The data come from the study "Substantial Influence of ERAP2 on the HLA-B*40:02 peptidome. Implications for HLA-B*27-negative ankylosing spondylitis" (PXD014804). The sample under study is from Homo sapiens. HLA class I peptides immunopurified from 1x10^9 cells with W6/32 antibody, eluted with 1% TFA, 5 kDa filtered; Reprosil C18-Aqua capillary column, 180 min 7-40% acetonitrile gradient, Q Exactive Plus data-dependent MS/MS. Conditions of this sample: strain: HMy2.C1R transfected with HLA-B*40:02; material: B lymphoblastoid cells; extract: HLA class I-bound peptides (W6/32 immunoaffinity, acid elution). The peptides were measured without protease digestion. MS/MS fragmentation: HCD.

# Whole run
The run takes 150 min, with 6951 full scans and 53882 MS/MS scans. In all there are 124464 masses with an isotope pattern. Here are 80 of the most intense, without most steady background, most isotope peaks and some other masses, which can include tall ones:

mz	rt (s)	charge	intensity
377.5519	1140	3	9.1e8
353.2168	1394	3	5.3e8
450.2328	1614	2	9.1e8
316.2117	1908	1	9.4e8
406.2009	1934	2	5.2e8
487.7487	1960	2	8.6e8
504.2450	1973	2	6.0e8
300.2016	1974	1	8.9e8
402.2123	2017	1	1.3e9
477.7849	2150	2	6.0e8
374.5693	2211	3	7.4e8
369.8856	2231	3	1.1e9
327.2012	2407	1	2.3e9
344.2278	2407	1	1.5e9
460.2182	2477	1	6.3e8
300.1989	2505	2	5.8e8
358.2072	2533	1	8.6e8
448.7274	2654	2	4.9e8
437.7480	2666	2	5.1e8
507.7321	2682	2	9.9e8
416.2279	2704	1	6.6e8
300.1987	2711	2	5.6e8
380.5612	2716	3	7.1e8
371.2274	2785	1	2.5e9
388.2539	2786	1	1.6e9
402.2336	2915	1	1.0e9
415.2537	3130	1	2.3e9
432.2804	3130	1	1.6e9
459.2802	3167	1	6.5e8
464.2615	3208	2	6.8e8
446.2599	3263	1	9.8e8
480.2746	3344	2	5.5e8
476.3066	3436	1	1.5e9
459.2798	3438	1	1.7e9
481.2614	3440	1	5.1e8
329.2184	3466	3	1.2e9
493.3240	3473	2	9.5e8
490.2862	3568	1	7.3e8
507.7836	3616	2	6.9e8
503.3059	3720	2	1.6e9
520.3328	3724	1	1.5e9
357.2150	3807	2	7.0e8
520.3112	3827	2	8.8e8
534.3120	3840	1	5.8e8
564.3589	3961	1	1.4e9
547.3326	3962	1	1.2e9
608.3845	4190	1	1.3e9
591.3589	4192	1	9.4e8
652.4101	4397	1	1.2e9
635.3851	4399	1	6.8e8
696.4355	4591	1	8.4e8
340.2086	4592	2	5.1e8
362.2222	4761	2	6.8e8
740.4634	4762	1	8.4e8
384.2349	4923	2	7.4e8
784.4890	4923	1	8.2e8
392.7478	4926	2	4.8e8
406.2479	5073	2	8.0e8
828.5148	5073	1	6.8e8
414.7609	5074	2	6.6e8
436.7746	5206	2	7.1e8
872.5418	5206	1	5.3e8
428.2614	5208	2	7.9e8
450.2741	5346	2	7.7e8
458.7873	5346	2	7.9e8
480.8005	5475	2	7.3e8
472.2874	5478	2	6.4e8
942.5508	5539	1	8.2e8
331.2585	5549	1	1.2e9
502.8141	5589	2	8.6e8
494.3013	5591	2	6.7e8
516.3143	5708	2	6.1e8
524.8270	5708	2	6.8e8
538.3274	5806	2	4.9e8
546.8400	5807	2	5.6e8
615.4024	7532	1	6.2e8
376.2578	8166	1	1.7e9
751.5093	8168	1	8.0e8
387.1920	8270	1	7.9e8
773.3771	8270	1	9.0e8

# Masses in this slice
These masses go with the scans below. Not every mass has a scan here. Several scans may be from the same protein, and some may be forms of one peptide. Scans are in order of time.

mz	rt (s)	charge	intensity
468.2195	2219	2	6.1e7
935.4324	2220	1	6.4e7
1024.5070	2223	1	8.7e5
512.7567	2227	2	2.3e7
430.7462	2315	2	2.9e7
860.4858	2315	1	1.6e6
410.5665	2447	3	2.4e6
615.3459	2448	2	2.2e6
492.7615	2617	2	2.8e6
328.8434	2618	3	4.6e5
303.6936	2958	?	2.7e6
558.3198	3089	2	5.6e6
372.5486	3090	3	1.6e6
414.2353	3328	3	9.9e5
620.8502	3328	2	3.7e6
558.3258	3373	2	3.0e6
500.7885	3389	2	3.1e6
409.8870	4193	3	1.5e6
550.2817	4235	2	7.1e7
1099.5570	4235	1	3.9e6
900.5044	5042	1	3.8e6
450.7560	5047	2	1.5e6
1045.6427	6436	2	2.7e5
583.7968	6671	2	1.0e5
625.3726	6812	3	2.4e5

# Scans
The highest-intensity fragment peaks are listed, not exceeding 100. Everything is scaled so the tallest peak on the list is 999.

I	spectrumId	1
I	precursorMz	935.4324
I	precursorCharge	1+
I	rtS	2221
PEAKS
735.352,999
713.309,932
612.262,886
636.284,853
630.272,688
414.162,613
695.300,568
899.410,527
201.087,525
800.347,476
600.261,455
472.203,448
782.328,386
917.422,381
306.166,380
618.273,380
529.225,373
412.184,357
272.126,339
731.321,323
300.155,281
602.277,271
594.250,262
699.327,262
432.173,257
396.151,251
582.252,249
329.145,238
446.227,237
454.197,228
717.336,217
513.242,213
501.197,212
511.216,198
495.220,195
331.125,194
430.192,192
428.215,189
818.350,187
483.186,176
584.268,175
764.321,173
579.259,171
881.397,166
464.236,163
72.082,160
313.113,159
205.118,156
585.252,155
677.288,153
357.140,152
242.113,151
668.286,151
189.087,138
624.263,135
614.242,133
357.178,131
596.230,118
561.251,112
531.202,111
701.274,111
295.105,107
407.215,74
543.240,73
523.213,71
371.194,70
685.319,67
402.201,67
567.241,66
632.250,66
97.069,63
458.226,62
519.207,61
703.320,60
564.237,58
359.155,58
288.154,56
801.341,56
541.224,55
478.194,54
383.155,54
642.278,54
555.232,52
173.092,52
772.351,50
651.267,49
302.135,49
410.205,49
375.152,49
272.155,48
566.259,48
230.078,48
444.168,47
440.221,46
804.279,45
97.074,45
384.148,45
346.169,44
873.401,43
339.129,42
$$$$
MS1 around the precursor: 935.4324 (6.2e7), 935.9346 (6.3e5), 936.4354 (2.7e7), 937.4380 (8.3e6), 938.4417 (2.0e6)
Identified fragments: y2 +SV = 205.118 | y3 +T = 306.166 | y4 +T = 407.215 | y5 +G = 464.236 | y6 +D = 579.259 | y7 +G = 636.284 | y8 +V = 735.352 | b2 +AE = 201.087 | b3 +V = 300.155 | b4 +G = 357.178 | b5 +D = 472.203 | b6 +G = 529.225 | b7 +T = 630.272 | b8 +T = 731.321 | b9 +S = 818.350 | y3-18 = 288.154 | y5-18 = 446.227 | y6-18 = 561.251 | y7-18 = 618.273 | y8-18 = 717.336 | b5-18 = 454.197 | b6-18 = 511.216 | b7-18 = 612.262 | b8-18 = 713.309 | b9-18 = 800.347 | a2 = 173.092 | a7 = 602.277 | precursor-18 = 917.422 | int. TS = 189.087 | int. GDG = 230.078 | int. VGD = 272.126 | int. VGDG = 329.145 | int. GDGT = 331.125 | int. DGTT = 375.152 | V immonium = 72.082
Possible sequences:
1. AEVGDGTTSV [0.99]
Source protein: T-complex protein 1 subunit eta (CCT7, Q99832)

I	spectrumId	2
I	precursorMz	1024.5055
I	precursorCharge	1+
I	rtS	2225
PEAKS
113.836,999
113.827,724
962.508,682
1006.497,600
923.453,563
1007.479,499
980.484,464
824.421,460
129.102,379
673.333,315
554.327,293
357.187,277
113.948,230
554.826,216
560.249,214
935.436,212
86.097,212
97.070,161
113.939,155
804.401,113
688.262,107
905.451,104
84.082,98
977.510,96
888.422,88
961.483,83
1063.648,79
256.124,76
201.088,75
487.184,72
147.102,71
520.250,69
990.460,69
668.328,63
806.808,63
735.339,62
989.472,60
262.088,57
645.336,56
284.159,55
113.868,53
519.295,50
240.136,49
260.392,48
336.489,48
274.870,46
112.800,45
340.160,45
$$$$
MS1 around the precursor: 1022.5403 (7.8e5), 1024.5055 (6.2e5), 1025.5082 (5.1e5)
Identified fragments: y6 = 668.328 | y7 +R = 824.421 | b2 +AE = 201.088 | b3 +R = 357.187 | b4 +Y = 520.250 | b7 +GIN = 804.401 | b8 +T = 905.451 | b5-17 = 560.249 | b6-17 = 673.333 | b8-17 = 888.422 | precursor-18 = 1006.497 | precursor-17 = 1007.479 | L/I immonium = 86.097
Possible sequences:
1. AERYGINTT [0.99]
Source protein: Transgelin-2 (TAGLN2, P37802)

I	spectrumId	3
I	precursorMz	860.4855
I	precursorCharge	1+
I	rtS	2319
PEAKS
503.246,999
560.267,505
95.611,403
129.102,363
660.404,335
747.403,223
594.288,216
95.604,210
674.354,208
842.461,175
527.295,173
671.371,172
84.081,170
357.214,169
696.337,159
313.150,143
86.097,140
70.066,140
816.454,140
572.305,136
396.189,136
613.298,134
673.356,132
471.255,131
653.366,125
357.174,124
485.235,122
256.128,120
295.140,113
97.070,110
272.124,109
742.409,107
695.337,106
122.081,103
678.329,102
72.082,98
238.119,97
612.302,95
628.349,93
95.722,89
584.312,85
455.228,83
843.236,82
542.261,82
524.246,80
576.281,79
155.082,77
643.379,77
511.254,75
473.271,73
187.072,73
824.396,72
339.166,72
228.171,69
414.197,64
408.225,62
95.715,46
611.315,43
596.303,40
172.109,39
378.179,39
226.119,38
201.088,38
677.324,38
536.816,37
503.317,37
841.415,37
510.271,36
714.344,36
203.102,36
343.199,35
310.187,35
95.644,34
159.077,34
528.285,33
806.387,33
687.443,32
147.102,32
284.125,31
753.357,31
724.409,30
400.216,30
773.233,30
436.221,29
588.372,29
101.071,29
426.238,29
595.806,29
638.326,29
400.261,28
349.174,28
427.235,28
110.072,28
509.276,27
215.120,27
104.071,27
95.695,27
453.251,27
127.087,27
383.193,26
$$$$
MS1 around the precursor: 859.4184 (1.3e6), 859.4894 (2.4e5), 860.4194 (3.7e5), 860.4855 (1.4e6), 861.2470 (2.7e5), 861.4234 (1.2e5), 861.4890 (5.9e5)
Identified fragments: y6 = 660.404 | b2 +AE = 201.088 | b3 +A = 272.124 | b5 +VR = 527.295 | b6 +T = 628.349 | y4-17 = 473.271 | y6-17 = 643.379 | b5-17 = 510.271 | b6-17 = 611.315 | V immonium = 72.082 | L/I immonium = 86.097
Possible sequences:
1. AEAVRTTL [0.90]
Source protein: T-complex protein 1 subunit eta (CCT7, Q99832)
Another precursor seems to contribute: GELGPGTTGA [z=1] - b2 = 187.072 | y4 = 349.174 | y6 = 503.246 | b6 = 511.254 | y7 = 560.267 | b7 = 612.302 | y8 = 673.356

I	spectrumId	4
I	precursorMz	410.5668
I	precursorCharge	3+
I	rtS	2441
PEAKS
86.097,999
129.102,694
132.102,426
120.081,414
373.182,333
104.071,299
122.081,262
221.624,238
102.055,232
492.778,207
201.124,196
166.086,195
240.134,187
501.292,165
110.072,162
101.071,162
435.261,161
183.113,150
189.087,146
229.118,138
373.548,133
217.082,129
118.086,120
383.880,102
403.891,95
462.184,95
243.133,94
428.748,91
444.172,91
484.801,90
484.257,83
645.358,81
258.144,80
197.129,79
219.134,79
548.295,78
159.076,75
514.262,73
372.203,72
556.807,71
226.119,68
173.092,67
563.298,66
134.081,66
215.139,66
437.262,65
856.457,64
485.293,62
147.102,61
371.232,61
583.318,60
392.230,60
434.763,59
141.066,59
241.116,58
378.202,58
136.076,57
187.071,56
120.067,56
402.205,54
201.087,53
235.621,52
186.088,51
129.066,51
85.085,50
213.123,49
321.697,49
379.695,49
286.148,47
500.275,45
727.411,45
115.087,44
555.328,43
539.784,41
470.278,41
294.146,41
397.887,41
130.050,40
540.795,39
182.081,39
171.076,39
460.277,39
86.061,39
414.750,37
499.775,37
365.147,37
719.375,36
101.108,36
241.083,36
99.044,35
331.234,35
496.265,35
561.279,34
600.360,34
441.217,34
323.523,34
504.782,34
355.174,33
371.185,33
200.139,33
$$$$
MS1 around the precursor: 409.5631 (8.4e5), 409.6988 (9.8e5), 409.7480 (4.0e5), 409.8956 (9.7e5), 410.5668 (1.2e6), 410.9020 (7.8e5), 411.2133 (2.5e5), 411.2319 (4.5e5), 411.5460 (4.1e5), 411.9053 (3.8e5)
Identified fragments: y1 +V = 118.086 | b2 +KE = 258.144 | b3 +L = 371.232 | b4 +E = 500.275 | b6^2 +SR = 372.203 | b7^2 +L = 428.748 | b8^2 +Q = 492.778 | b9^2 +Q = 556.807 | y2-17 = 229.118 | b2-18 = 240.134 | b2-17 = 241.116 | b8-17^2 = 484.257 | b9-17^2 = 548.295 | a1 = 101.108 | int. ESR-18 = 355.174 | int. ESR = 373.182 | L/I immonium = 86.097 | Q immonium = 101.071 | E immonium = 102.055
Possible sequences:
1. KELESRLQQV [0.99]
Source protein: rRNA N(6)-adenosine-methyltransferase METTL5 (METTL5, Q9NRN9)

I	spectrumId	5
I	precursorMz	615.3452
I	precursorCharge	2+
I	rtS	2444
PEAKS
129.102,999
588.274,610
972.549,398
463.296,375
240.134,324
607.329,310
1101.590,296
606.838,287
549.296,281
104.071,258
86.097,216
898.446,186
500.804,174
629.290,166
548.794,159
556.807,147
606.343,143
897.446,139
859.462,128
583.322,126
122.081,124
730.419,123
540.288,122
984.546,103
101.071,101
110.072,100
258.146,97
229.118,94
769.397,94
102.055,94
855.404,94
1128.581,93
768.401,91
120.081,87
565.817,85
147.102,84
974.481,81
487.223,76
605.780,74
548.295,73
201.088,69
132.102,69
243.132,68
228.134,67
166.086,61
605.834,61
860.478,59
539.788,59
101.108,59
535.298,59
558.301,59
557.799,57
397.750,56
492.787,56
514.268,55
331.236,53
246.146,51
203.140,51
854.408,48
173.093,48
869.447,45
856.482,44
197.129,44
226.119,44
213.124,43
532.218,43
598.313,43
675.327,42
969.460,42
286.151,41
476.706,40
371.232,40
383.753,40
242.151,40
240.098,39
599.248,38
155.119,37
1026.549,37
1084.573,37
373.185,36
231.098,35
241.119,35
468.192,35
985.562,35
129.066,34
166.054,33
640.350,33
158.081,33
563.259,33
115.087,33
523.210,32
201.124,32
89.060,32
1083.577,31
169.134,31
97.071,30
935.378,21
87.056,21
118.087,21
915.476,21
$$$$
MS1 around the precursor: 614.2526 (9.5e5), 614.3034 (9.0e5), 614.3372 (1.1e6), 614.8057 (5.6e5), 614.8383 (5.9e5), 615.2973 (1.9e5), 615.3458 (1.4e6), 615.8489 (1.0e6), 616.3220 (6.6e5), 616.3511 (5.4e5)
Same neutral mass as scan 4, at another charge and at about the same time. Recurring here: that scan's b2, b3, b8^2, b9^2 and y1.
Identified fragments: y1 +V = 118.087 | y2 +Q = 246.146 | y6 = 730.419 | y7 +E = 859.462 | y8 +L = 972.549 | y9 +E = 1101.590 | b2 +KE = 258.146 | b3 +L = 371.232 | b7 = 856.482 | b8 +Q = 984.546 | b8^2 = 492.787 | b9^2 +Q = 556.807 | y2-18 = 228.134 | y2-17 = 229.118 | y9-18 = 1083.577 | y9-17 = 1084.573 | b2-18 = 240.134 | b2-17 = 241.119 | b9-17^2 = 548.295 | a1 = 101.108 | precursor-18^2 = 606.343 | precursor-17^2 = 606.838 | int. ESR = 373.185 | L/I immonium = 86.097 | Q immonium = 101.071 | E immonium = 102.055
Possible sequences:
1. KELESRLQQV [0.99]
Source protein: rRNA N(6)-adenosine-methyltransferase METTL5 (METTL5, Q9NRN9)

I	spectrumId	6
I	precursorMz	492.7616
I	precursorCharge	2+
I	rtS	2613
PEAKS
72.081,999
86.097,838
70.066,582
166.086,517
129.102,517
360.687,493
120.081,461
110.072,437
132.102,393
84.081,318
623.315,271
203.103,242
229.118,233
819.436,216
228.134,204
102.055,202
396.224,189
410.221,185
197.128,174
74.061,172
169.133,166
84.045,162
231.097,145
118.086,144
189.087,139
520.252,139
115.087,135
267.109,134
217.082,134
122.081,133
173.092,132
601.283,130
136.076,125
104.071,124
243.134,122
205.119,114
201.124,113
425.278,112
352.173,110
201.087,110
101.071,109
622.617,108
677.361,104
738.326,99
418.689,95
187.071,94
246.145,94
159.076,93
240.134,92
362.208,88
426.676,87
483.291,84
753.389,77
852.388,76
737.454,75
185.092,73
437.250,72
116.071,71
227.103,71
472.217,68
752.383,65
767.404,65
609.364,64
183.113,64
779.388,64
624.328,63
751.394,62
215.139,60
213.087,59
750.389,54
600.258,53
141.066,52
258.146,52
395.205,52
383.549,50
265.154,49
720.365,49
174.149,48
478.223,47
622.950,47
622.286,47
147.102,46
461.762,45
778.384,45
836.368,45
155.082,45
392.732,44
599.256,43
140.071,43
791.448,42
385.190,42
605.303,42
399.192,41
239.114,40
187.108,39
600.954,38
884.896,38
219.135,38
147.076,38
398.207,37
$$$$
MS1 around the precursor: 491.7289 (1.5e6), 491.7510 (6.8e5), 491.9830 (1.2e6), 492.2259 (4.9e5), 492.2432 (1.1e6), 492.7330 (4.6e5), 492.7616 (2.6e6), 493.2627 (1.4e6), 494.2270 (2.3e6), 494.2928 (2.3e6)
Identified fragments: y1 +F = 166.086 | y2 +V = 265.154 | y3 +P = 362.208 | b2 +KE = 258.146 | b3 +H = 395.205 | b5 +VE = 623.315 | b6 +P = 720.365 | b6^2 = 360.687 | b7 +V = 819.436 | b7^2 = 410.221 | b2-18 = 240.134 | b5-18 = 605.303 | b6-17^2 = 352.173 | P immonium = 70.066 | V immonium = 72.081 | E-18 immonium = 84.045 | K-17 immonium = 84.081 | E immonium = 102.055 | H immonium = 110.072 | F immonium = 120.081
Possible sequences:
1. KEHVEPVF [0.90]
Source protein: Ribonuclease H2 subunit A (RNASEH2A, O75792)

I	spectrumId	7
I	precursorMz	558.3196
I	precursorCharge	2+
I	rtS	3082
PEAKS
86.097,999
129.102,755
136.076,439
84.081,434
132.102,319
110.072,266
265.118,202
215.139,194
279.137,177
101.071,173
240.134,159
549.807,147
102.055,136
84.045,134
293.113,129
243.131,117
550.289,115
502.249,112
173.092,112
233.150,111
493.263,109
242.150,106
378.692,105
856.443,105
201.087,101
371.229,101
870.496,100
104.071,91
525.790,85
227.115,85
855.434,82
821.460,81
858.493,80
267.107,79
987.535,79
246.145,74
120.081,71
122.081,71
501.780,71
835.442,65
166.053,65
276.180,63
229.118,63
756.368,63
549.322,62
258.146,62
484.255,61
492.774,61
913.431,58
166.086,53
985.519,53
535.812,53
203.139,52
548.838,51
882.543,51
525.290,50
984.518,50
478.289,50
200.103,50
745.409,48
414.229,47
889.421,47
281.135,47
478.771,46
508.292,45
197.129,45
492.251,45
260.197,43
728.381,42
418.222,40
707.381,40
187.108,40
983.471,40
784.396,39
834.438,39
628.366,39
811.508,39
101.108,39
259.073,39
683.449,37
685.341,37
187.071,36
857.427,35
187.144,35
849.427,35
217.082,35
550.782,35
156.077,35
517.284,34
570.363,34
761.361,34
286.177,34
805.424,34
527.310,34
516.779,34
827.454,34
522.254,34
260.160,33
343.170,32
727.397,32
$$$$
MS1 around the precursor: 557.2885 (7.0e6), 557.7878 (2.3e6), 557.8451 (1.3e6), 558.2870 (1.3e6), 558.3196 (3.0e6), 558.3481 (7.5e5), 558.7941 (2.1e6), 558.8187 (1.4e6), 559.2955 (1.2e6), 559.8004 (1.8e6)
Identified fragments: y1 +L = 132.102 | y2 +N = 246.145 | y6 = 745.409 | y7 +I = 858.493 | y8 +E = 987.535 | b2 +KE = 258.146 | b3 +I = 371.229 | b5 +KE = 628.366 | b7 +LE = 870.496 | b8^2 +N = 492.774 | y2-17 = 229.118 | y6-18 = 727.397 | y6-17 = 728.381 | b2-18 = 240.134 | b8-17^2 = 484.255 | a1 = 101.108 | precursor-17^2 = 549.807 | E-18 immonium = 84.045 | K-17 immonium = 84.081 | L/I immonium = 86.097 | E immonium = 102.055
Possible sequences:
1. KEIKELENL [0.98]
Source protein: Golgin subfamily B member 1 (GOLGB1, Q14789)

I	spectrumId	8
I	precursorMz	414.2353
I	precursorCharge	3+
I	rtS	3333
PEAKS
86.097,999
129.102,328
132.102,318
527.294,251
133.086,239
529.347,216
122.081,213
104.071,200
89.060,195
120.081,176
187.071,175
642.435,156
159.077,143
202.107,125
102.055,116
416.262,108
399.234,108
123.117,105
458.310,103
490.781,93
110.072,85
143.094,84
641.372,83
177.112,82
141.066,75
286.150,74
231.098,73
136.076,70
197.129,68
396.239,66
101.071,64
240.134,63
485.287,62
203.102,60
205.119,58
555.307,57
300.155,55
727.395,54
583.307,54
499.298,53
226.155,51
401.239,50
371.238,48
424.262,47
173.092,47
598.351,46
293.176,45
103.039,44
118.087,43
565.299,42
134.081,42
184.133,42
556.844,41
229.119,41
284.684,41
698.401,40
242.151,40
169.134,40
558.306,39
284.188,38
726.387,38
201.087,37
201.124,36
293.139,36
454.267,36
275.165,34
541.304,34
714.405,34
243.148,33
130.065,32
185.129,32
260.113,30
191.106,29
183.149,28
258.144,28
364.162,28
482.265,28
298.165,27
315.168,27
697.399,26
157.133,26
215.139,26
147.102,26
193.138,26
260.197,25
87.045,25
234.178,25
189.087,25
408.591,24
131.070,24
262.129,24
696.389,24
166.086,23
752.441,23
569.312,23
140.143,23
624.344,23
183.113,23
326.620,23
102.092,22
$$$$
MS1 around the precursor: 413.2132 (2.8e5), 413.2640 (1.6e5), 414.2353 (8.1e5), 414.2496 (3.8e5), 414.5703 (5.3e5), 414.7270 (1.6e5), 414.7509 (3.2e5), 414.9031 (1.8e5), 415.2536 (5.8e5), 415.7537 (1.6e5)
Identified fragments: y1 +L = 132.102 | y6 = 714.405 | b2 +RE = 286.150 | b3 +L = 399.234 | b4 +Q = 527.294 | b5 +P = 624.344 | b6 +K = 752.441 | b8^2 +LD = 490.781 | b9^2 +E = 555.307 | y6-18 = 696.389 | b7-18^2 = 424.262 | b8-17^2 = 482.265 | a3 = 371.238 | a4 = 499.298 | int. PKLD = 454.267 | int. PKLDE = 583.307 | L/I immonium = 86.097 | Q immonium = 101.071 | E immonium = 102.055
Possible sequences:
1. RELQPKLDEL [0.99]
Source protein: Golgin subfamily B member 1 (GOLGB1, Q14789)

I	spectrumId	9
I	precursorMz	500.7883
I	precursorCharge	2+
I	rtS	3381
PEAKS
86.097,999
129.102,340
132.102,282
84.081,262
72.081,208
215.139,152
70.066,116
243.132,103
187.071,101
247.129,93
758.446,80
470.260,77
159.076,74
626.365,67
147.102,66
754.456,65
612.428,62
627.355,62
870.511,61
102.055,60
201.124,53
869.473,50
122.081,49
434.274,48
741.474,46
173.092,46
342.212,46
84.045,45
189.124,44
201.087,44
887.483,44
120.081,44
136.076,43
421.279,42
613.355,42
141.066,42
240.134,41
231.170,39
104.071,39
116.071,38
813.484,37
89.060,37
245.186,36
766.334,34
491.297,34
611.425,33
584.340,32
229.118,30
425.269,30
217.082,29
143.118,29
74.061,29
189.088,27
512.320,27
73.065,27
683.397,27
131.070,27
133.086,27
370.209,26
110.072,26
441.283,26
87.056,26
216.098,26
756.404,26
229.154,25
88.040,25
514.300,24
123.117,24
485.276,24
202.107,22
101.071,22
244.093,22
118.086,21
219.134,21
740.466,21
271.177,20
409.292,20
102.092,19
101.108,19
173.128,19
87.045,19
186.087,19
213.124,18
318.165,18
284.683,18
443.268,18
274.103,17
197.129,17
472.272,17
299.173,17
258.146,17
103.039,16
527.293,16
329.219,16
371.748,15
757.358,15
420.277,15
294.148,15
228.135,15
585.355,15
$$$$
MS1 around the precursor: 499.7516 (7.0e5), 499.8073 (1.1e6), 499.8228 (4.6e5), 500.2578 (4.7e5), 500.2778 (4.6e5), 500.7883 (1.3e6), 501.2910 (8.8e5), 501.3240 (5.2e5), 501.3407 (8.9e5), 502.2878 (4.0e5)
Identified fragments: y1 +L = 132.102 | y2 +D = 247.129 | y3 +A = 318.165 | y7 = 758.446 | y8 +E = 887.483 | b2 +IE = 243.132 | b4 +NK = 485.276 | b5 +V = 584.340 | b6 +V = 683.397 | b6^2 = 342.212 | b7 +A = 754.456 | b8 +D = 869.473 | y2-18 = 229.118 | a2 = 215.139 | int. AD-28 = 159.076 | int. AD = 187.071 | int. EN-28 = 216.098 | int. EN = 244.093 | int. NKVV = 441.283 | V immonium = 72.081 | E-18 immonium = 84.045 | K-17 immonium = 84.081 | L/I immonium = 86.097 | N immonium = 87.056 | D immonium = 88.040 | K immonium = 101.108 | E immonium = 102.055
Possible sequences:
1. IENKVVADL [0.99]
Source protein: rRNA N(6)-adenosine-methyltransferase METTL5 (METTL5, Q9NRN9)

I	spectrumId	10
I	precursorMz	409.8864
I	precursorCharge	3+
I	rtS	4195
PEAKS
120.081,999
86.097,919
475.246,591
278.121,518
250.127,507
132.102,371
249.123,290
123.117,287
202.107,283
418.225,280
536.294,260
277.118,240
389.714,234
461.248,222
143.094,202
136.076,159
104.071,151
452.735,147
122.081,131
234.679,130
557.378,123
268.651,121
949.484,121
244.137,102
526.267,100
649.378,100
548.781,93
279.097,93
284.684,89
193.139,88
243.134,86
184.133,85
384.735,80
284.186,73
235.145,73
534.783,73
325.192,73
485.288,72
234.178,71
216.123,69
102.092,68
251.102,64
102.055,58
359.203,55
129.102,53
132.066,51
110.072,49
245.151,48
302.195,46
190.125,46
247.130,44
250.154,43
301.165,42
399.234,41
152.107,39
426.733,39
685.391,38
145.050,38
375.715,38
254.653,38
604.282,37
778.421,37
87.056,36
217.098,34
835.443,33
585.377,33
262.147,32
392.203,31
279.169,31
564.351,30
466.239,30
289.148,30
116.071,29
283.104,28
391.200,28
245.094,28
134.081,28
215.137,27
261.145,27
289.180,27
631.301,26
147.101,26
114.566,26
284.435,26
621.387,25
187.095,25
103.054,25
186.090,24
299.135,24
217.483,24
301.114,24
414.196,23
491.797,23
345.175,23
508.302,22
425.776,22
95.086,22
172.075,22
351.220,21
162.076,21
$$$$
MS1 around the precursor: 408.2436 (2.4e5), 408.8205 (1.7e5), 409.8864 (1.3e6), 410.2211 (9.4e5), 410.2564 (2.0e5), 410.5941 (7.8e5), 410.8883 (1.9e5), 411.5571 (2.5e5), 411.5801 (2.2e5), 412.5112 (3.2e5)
Identified fragments: y1 +L = 132.102 | y2 +F = 279.169 | b3 +REL = 399.234 | b4 +H = 536.294 | b4^2 = 268.651 | b5 +L = 649.378 | b5^2 = 325.192 | b6 +E = 778.421 | b6^2 = 389.714 | b7 +G = 835.443 | b7^2 = 418.225 | b8 +N = 949.484 | b8^2 = 475.246 | b9^2 +F = 548.781 | b8-18^2 = 466.239 | a4 = 508.302 | a5 = 621.387 | int. EL-28 = 215.137 | int. EL = 243.134 | int. EGN-18 = 283.104 | int. EGN = 301.114 | int. LEGN = 414.196 | L/I immonium = 86.097 | N immonium = 87.056 | E immonium = 102.055 | H immonium = 110.072 | F immonium = 120.081
Possible sequences:
1. RELHLEGNFL [0.99]
Source protein: Leucine-rich repeat-containing protein 20 (LRRC20, Q8TCA0)

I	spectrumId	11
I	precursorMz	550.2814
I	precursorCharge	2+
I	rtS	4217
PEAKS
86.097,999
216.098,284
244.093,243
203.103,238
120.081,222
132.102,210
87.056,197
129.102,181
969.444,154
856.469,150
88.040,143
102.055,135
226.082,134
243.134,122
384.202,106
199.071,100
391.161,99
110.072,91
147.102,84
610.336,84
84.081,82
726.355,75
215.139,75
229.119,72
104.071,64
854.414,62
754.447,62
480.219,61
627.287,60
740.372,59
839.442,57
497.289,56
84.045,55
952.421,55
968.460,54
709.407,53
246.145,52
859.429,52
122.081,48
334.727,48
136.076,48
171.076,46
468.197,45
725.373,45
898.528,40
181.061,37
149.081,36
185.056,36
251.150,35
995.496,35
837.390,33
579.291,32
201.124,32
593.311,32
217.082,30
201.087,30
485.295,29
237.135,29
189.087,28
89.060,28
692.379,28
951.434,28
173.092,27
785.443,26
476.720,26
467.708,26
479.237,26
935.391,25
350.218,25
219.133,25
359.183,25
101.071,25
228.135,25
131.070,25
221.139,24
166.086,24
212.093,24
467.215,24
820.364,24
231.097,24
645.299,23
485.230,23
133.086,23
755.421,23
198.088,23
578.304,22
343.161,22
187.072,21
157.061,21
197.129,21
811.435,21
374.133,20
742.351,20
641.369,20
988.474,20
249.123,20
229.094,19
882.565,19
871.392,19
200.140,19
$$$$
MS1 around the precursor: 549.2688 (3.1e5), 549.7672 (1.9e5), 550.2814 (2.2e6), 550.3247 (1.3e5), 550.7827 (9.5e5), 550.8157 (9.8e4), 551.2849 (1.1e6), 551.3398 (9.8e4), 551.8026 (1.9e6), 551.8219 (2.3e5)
Identified fragments: y1 +L = 132.102 | y2 +N = 246.145 | y5 +HIN = 610.336 | y6 +V = 709.407 | y7 +F = 856.469 | b2 +NE = 244.093 | b3 +F = 391.161 | b5 +VH = 627.287 | b6 +I = 740.372 | b7 +N = 854.414 | b8 +N = 968.460 | y2-18 = 228.135 | y2-17 = 229.119 | y3-17 = 343.161 | y5-17 = 593.311 | y6-17 = 692.379 | y7-17 = 839.442 | b2-18 = 226.082 | b3-17 = 374.133 | b7-17 = 837.390 | b8-17 = 951.434 | a1 = 87.056 | a2 = 216.098 | int. NN = 229.094 | int. VH = 237.135 | int. HI = 251.150 | int. VHI = 350.218 | int. FVH = 384.202 | int. HINN = 479.237 | int. FVHI = 497.289 | E-18 immonium = 84.045 | L/I immonium = 86.097 | E immonium = 102.055 | H immonium = 110.072 | F immonium = 120.081
Possible sequences:
1. NEFVHINNL [0.99]
Source protein: Serine/threonine-protein phosphatase 6 catalytic subunit (PPP6C, O00743)

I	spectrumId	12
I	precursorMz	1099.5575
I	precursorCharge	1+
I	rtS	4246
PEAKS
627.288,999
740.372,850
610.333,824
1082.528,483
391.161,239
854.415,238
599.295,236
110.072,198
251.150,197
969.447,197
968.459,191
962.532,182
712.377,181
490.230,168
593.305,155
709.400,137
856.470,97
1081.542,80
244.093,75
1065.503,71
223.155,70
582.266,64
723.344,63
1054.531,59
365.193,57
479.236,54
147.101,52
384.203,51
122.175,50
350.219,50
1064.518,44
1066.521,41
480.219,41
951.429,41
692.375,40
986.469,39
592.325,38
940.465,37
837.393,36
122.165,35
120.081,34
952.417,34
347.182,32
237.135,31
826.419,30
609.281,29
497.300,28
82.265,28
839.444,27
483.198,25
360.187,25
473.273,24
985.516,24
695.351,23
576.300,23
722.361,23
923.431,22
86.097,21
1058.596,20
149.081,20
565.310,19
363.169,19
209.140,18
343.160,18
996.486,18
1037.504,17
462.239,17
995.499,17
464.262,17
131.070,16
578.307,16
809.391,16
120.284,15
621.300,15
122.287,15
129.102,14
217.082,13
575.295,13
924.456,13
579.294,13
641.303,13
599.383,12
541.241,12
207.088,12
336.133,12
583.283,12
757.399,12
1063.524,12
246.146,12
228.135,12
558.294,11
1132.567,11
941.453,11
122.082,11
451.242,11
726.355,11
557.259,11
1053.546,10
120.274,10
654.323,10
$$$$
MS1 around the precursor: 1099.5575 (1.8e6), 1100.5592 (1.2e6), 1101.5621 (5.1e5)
The same neutral mass as scan 11, at another charge and at about the same time. The peaks in common include that scan's b5, b6, b7, b8, y2, y5, y6 and y7.
Identified fragments: y2 +NL = 246.146 | y3 +N = 360.187 | y4 +I = 473.273 | y5 +H = 610.333 | y6 +V = 709.400 | y7 +F = 856.470 | y8 +E = 985.516 | b2 +NE = 244.093 | b3 +F = 391.161 | b4 +V = 490.230 | b5 +H = 627.288 | b6 +I = 740.372 | b7 +N = 854.415 | b8 +N = 968.459 | y2-18 = 228.135 | y5-17 = 593.305 | y6-17 = 692.375 | y7-17 = 839.444 | b5-18 = 609.281 | b6-18 = 722.361 | b6-17 = 723.344 | b7-17 = 837.393 | b8-17 = 951.429 | a3 = 363.169 | a5 = 599.295 | a6 = 712.377 | a7 = 826.419 | a8 = 940.465 | precursor-18 = 1081.542 | precursor-17 = 1082.528 | int. VH-28 = 209.140 | int. HI-28 = 223.155 | int. VH = 237.135 | int. HI = 251.150 | int. VHI = 350.219 | int. HIN = 365.193 | int. FVH = 384.203 | int. VHIN = 464.262 | int. HINN = 479.236 | L/I immonium = 86.097 | H immonium = 110.072 | F immonium = 120.081
Possible sequences:
1. NEFVHINNL [0.99]
Source protein: Serine/threonine-protein phosphatase 6 catalytic subunit (PPP6C, O00743)

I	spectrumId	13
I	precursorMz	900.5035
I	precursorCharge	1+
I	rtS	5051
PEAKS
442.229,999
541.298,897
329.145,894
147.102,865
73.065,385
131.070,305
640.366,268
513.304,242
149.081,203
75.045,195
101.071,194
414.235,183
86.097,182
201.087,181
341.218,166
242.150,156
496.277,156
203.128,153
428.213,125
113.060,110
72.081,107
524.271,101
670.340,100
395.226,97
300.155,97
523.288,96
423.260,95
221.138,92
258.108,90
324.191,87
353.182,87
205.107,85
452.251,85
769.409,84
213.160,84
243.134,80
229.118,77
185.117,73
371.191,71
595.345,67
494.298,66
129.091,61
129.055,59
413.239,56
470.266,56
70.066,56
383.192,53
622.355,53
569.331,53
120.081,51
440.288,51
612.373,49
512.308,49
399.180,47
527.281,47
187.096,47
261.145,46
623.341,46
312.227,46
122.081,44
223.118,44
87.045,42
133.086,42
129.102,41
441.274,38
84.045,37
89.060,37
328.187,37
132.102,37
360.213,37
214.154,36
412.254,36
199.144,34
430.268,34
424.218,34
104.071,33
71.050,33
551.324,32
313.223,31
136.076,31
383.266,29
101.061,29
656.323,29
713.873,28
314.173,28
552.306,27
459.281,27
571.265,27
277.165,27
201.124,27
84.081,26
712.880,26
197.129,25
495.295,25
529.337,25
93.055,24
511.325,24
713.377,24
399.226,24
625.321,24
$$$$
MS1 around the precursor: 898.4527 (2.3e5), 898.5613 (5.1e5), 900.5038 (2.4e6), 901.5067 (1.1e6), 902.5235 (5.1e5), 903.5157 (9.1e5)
Identified fragments: y1 +L = 132.102 | y2 +E = 261.145 | y3 +V = 360.213 | y4 +V = 459.281 | b2 +AE = 201.087 | b3 +Q = 329.145 | b4 +L = 442.229 | b5 +V = 541.298 | b6 +V = 640.366 | b7 +E = 769.409 | y2-18 = 243.134 | y4-18 = 441.274 | b4-18 = 424.218 | b5-18 = 523.288 | b5-17 = 524.271 | b6-18 = 622.355 | b6-17 = 623.341 | a4 = 414.235 | a5 = 513.304 | a6 = 612.373 | int. LVV = 312.227 | int. VVE = 328.187 | int. QLV = 341.218 | int. EQL-18 = 353.182 | int. EQL = 371.191 | int. QLVV = 440.288 | V immonium = 72.081 | E-18 immonium = 84.045 | L/I immonium = 86.097 | Q immonium = 101.071
Possible sequences:
1. AEQLVVEL [0.99]
Source protein: Golgin subfamily B member 1 (GOLGB1, Q14789)

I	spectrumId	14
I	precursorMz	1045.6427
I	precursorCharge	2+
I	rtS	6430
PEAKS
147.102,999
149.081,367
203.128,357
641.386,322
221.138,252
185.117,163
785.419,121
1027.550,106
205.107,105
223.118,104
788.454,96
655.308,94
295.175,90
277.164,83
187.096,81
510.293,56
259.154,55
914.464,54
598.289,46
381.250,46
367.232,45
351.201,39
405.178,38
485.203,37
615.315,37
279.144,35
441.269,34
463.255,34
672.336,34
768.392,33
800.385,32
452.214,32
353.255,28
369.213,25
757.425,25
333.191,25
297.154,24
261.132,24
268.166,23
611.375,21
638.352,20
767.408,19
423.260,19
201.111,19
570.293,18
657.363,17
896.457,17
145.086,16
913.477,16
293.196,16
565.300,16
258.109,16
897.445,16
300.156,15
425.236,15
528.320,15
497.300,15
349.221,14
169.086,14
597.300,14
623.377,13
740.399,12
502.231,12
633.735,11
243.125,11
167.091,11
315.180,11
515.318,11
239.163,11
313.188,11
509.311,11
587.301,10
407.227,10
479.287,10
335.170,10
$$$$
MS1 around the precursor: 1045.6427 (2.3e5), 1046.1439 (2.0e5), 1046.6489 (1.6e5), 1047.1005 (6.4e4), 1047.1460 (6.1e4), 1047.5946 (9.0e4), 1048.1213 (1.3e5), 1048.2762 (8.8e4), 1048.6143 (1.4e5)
Identified fragments: -
Possible sequences: no confident match

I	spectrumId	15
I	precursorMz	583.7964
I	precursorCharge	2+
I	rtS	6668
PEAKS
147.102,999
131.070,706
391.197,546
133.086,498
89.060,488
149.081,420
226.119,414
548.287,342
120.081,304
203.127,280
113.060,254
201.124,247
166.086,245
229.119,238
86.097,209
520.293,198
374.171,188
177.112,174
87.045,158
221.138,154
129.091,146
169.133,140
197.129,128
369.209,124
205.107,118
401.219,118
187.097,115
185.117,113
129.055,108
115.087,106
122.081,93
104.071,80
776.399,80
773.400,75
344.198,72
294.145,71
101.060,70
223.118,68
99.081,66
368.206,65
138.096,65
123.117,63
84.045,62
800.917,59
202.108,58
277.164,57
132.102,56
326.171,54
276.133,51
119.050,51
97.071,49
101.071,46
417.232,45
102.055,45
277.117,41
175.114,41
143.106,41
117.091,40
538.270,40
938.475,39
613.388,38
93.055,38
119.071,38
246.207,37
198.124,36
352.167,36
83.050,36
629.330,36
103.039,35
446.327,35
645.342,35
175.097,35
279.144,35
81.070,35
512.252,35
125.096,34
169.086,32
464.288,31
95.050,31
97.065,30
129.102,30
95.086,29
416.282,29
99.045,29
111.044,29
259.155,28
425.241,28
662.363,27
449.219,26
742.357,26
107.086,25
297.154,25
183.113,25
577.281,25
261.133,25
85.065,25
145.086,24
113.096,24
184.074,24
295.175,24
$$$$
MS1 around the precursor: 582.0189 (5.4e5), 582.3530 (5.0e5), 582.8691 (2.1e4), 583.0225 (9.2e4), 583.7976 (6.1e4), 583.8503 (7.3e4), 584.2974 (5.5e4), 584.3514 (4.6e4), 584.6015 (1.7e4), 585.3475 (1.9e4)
Identified fragments: y1 +F = 166.086 | y2 +Q = 294.145 | y3 +P = 391.197 | y4 +F = 538.270 | y6 +FG = 742.357 | y8 +PV = 938.475 | b2 +VE = 229.119 | b3 +P = 326.171 | b4 +V = 425.241 | b6 +FG = 629.330 | b7 +F = 776.399 | y2-18 = 276.133 | y2-17 = 277.117 | y3-17 = 374.171 | a2 = 201.124 | E-18 immonium = 84.045 | Q immonium = 101.071 | E immonium = 102.055 | F immonium = 120.081
Possible sequences:
1. VEPVFGFPQF [0.99]
Source protein: Ribonuclease H2 subunit A (RNASEH2A, O75792)

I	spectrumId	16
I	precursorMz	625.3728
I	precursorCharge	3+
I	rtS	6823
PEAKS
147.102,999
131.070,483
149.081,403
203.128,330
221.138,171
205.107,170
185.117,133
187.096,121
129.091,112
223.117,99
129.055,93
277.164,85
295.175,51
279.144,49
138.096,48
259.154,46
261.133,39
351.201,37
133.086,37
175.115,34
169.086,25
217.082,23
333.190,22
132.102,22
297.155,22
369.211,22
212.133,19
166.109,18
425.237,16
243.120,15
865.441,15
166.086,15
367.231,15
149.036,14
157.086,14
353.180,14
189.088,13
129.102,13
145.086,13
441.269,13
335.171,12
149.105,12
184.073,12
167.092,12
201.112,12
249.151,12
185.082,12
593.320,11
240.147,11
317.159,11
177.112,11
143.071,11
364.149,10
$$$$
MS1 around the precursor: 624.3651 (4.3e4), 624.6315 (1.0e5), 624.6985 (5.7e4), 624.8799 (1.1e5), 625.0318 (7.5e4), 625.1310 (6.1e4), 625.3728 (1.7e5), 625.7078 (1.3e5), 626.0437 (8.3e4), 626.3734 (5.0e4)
Identified fragments: -
Possible sequences: none found

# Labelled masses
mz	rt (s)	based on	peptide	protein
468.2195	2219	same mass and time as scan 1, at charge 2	AEVGDGTTSV	CCT7
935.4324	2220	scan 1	AEVGDGTTSV	CCT7
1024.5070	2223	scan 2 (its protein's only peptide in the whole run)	AERYGINTT	TAGLN2 (rests on one peptide)
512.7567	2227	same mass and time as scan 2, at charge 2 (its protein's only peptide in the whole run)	AERYGINTT	TAGLN2 (rests on one peptide)
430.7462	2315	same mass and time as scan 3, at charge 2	AEAVRTTL	CCT7
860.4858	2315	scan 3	AEAVRTTL	CCT7
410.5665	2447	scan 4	KELESRLQQV	METTL5
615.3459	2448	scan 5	KELESRLQQV	METTL5
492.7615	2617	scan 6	KEHVEPVF	RNASEH2A
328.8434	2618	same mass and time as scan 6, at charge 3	KEHVEPVF	RNASEH2A
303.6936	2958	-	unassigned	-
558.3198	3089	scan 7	KEIKELENL	GOLGB1
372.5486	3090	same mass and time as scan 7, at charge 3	KEIKELENL	GOLGB1
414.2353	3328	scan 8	RELQPKLDEL	GOLGB1
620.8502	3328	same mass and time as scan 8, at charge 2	RELQPKLDEL	GOLGB1
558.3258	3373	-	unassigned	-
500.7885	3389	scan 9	IENKVVADL	METTL5
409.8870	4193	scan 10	RELHLEGNFL	LRRC20
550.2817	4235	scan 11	NEFVHINNL	PPP6C
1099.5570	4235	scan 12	NEFVHINNL	PPP6C
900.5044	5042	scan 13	AEQLVVEL	GOLGB1
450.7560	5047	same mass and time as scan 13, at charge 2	AEQLVVEL	GOLGB1
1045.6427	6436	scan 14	unassigned	-
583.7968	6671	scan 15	VEPVFGFPQF	RNASEH2A
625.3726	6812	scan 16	unassigned	-

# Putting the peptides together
- Scans 1 and 3: 2 peptides of T-complex protein 1 subunit eta (CCT7, Q99832). These scans cover residues 33-40 and 88-97 of its 543 residues.
- Scans 4, 5 and 9: 2 peptides of rRNA N(6)-adenosine-methyltransferase METTL5 (METTL5, Q9NRN9). These scans cover residues 7-16 and 50-58 of its 209 residues.
- Scans 6 and 15: 2 peptides of Ribonuclease H2 subunit A (RNASEH2A, O75792). These scans cover residues 221-233 of its 299 residues.
- Scans 7, 8 and 13: 3 peptides of Golgin subfamily B member 1 (GOLGB1, Q14789). These scans cover residues 57-64, 1388-1397 and 2408-2416 of its 3259 residues.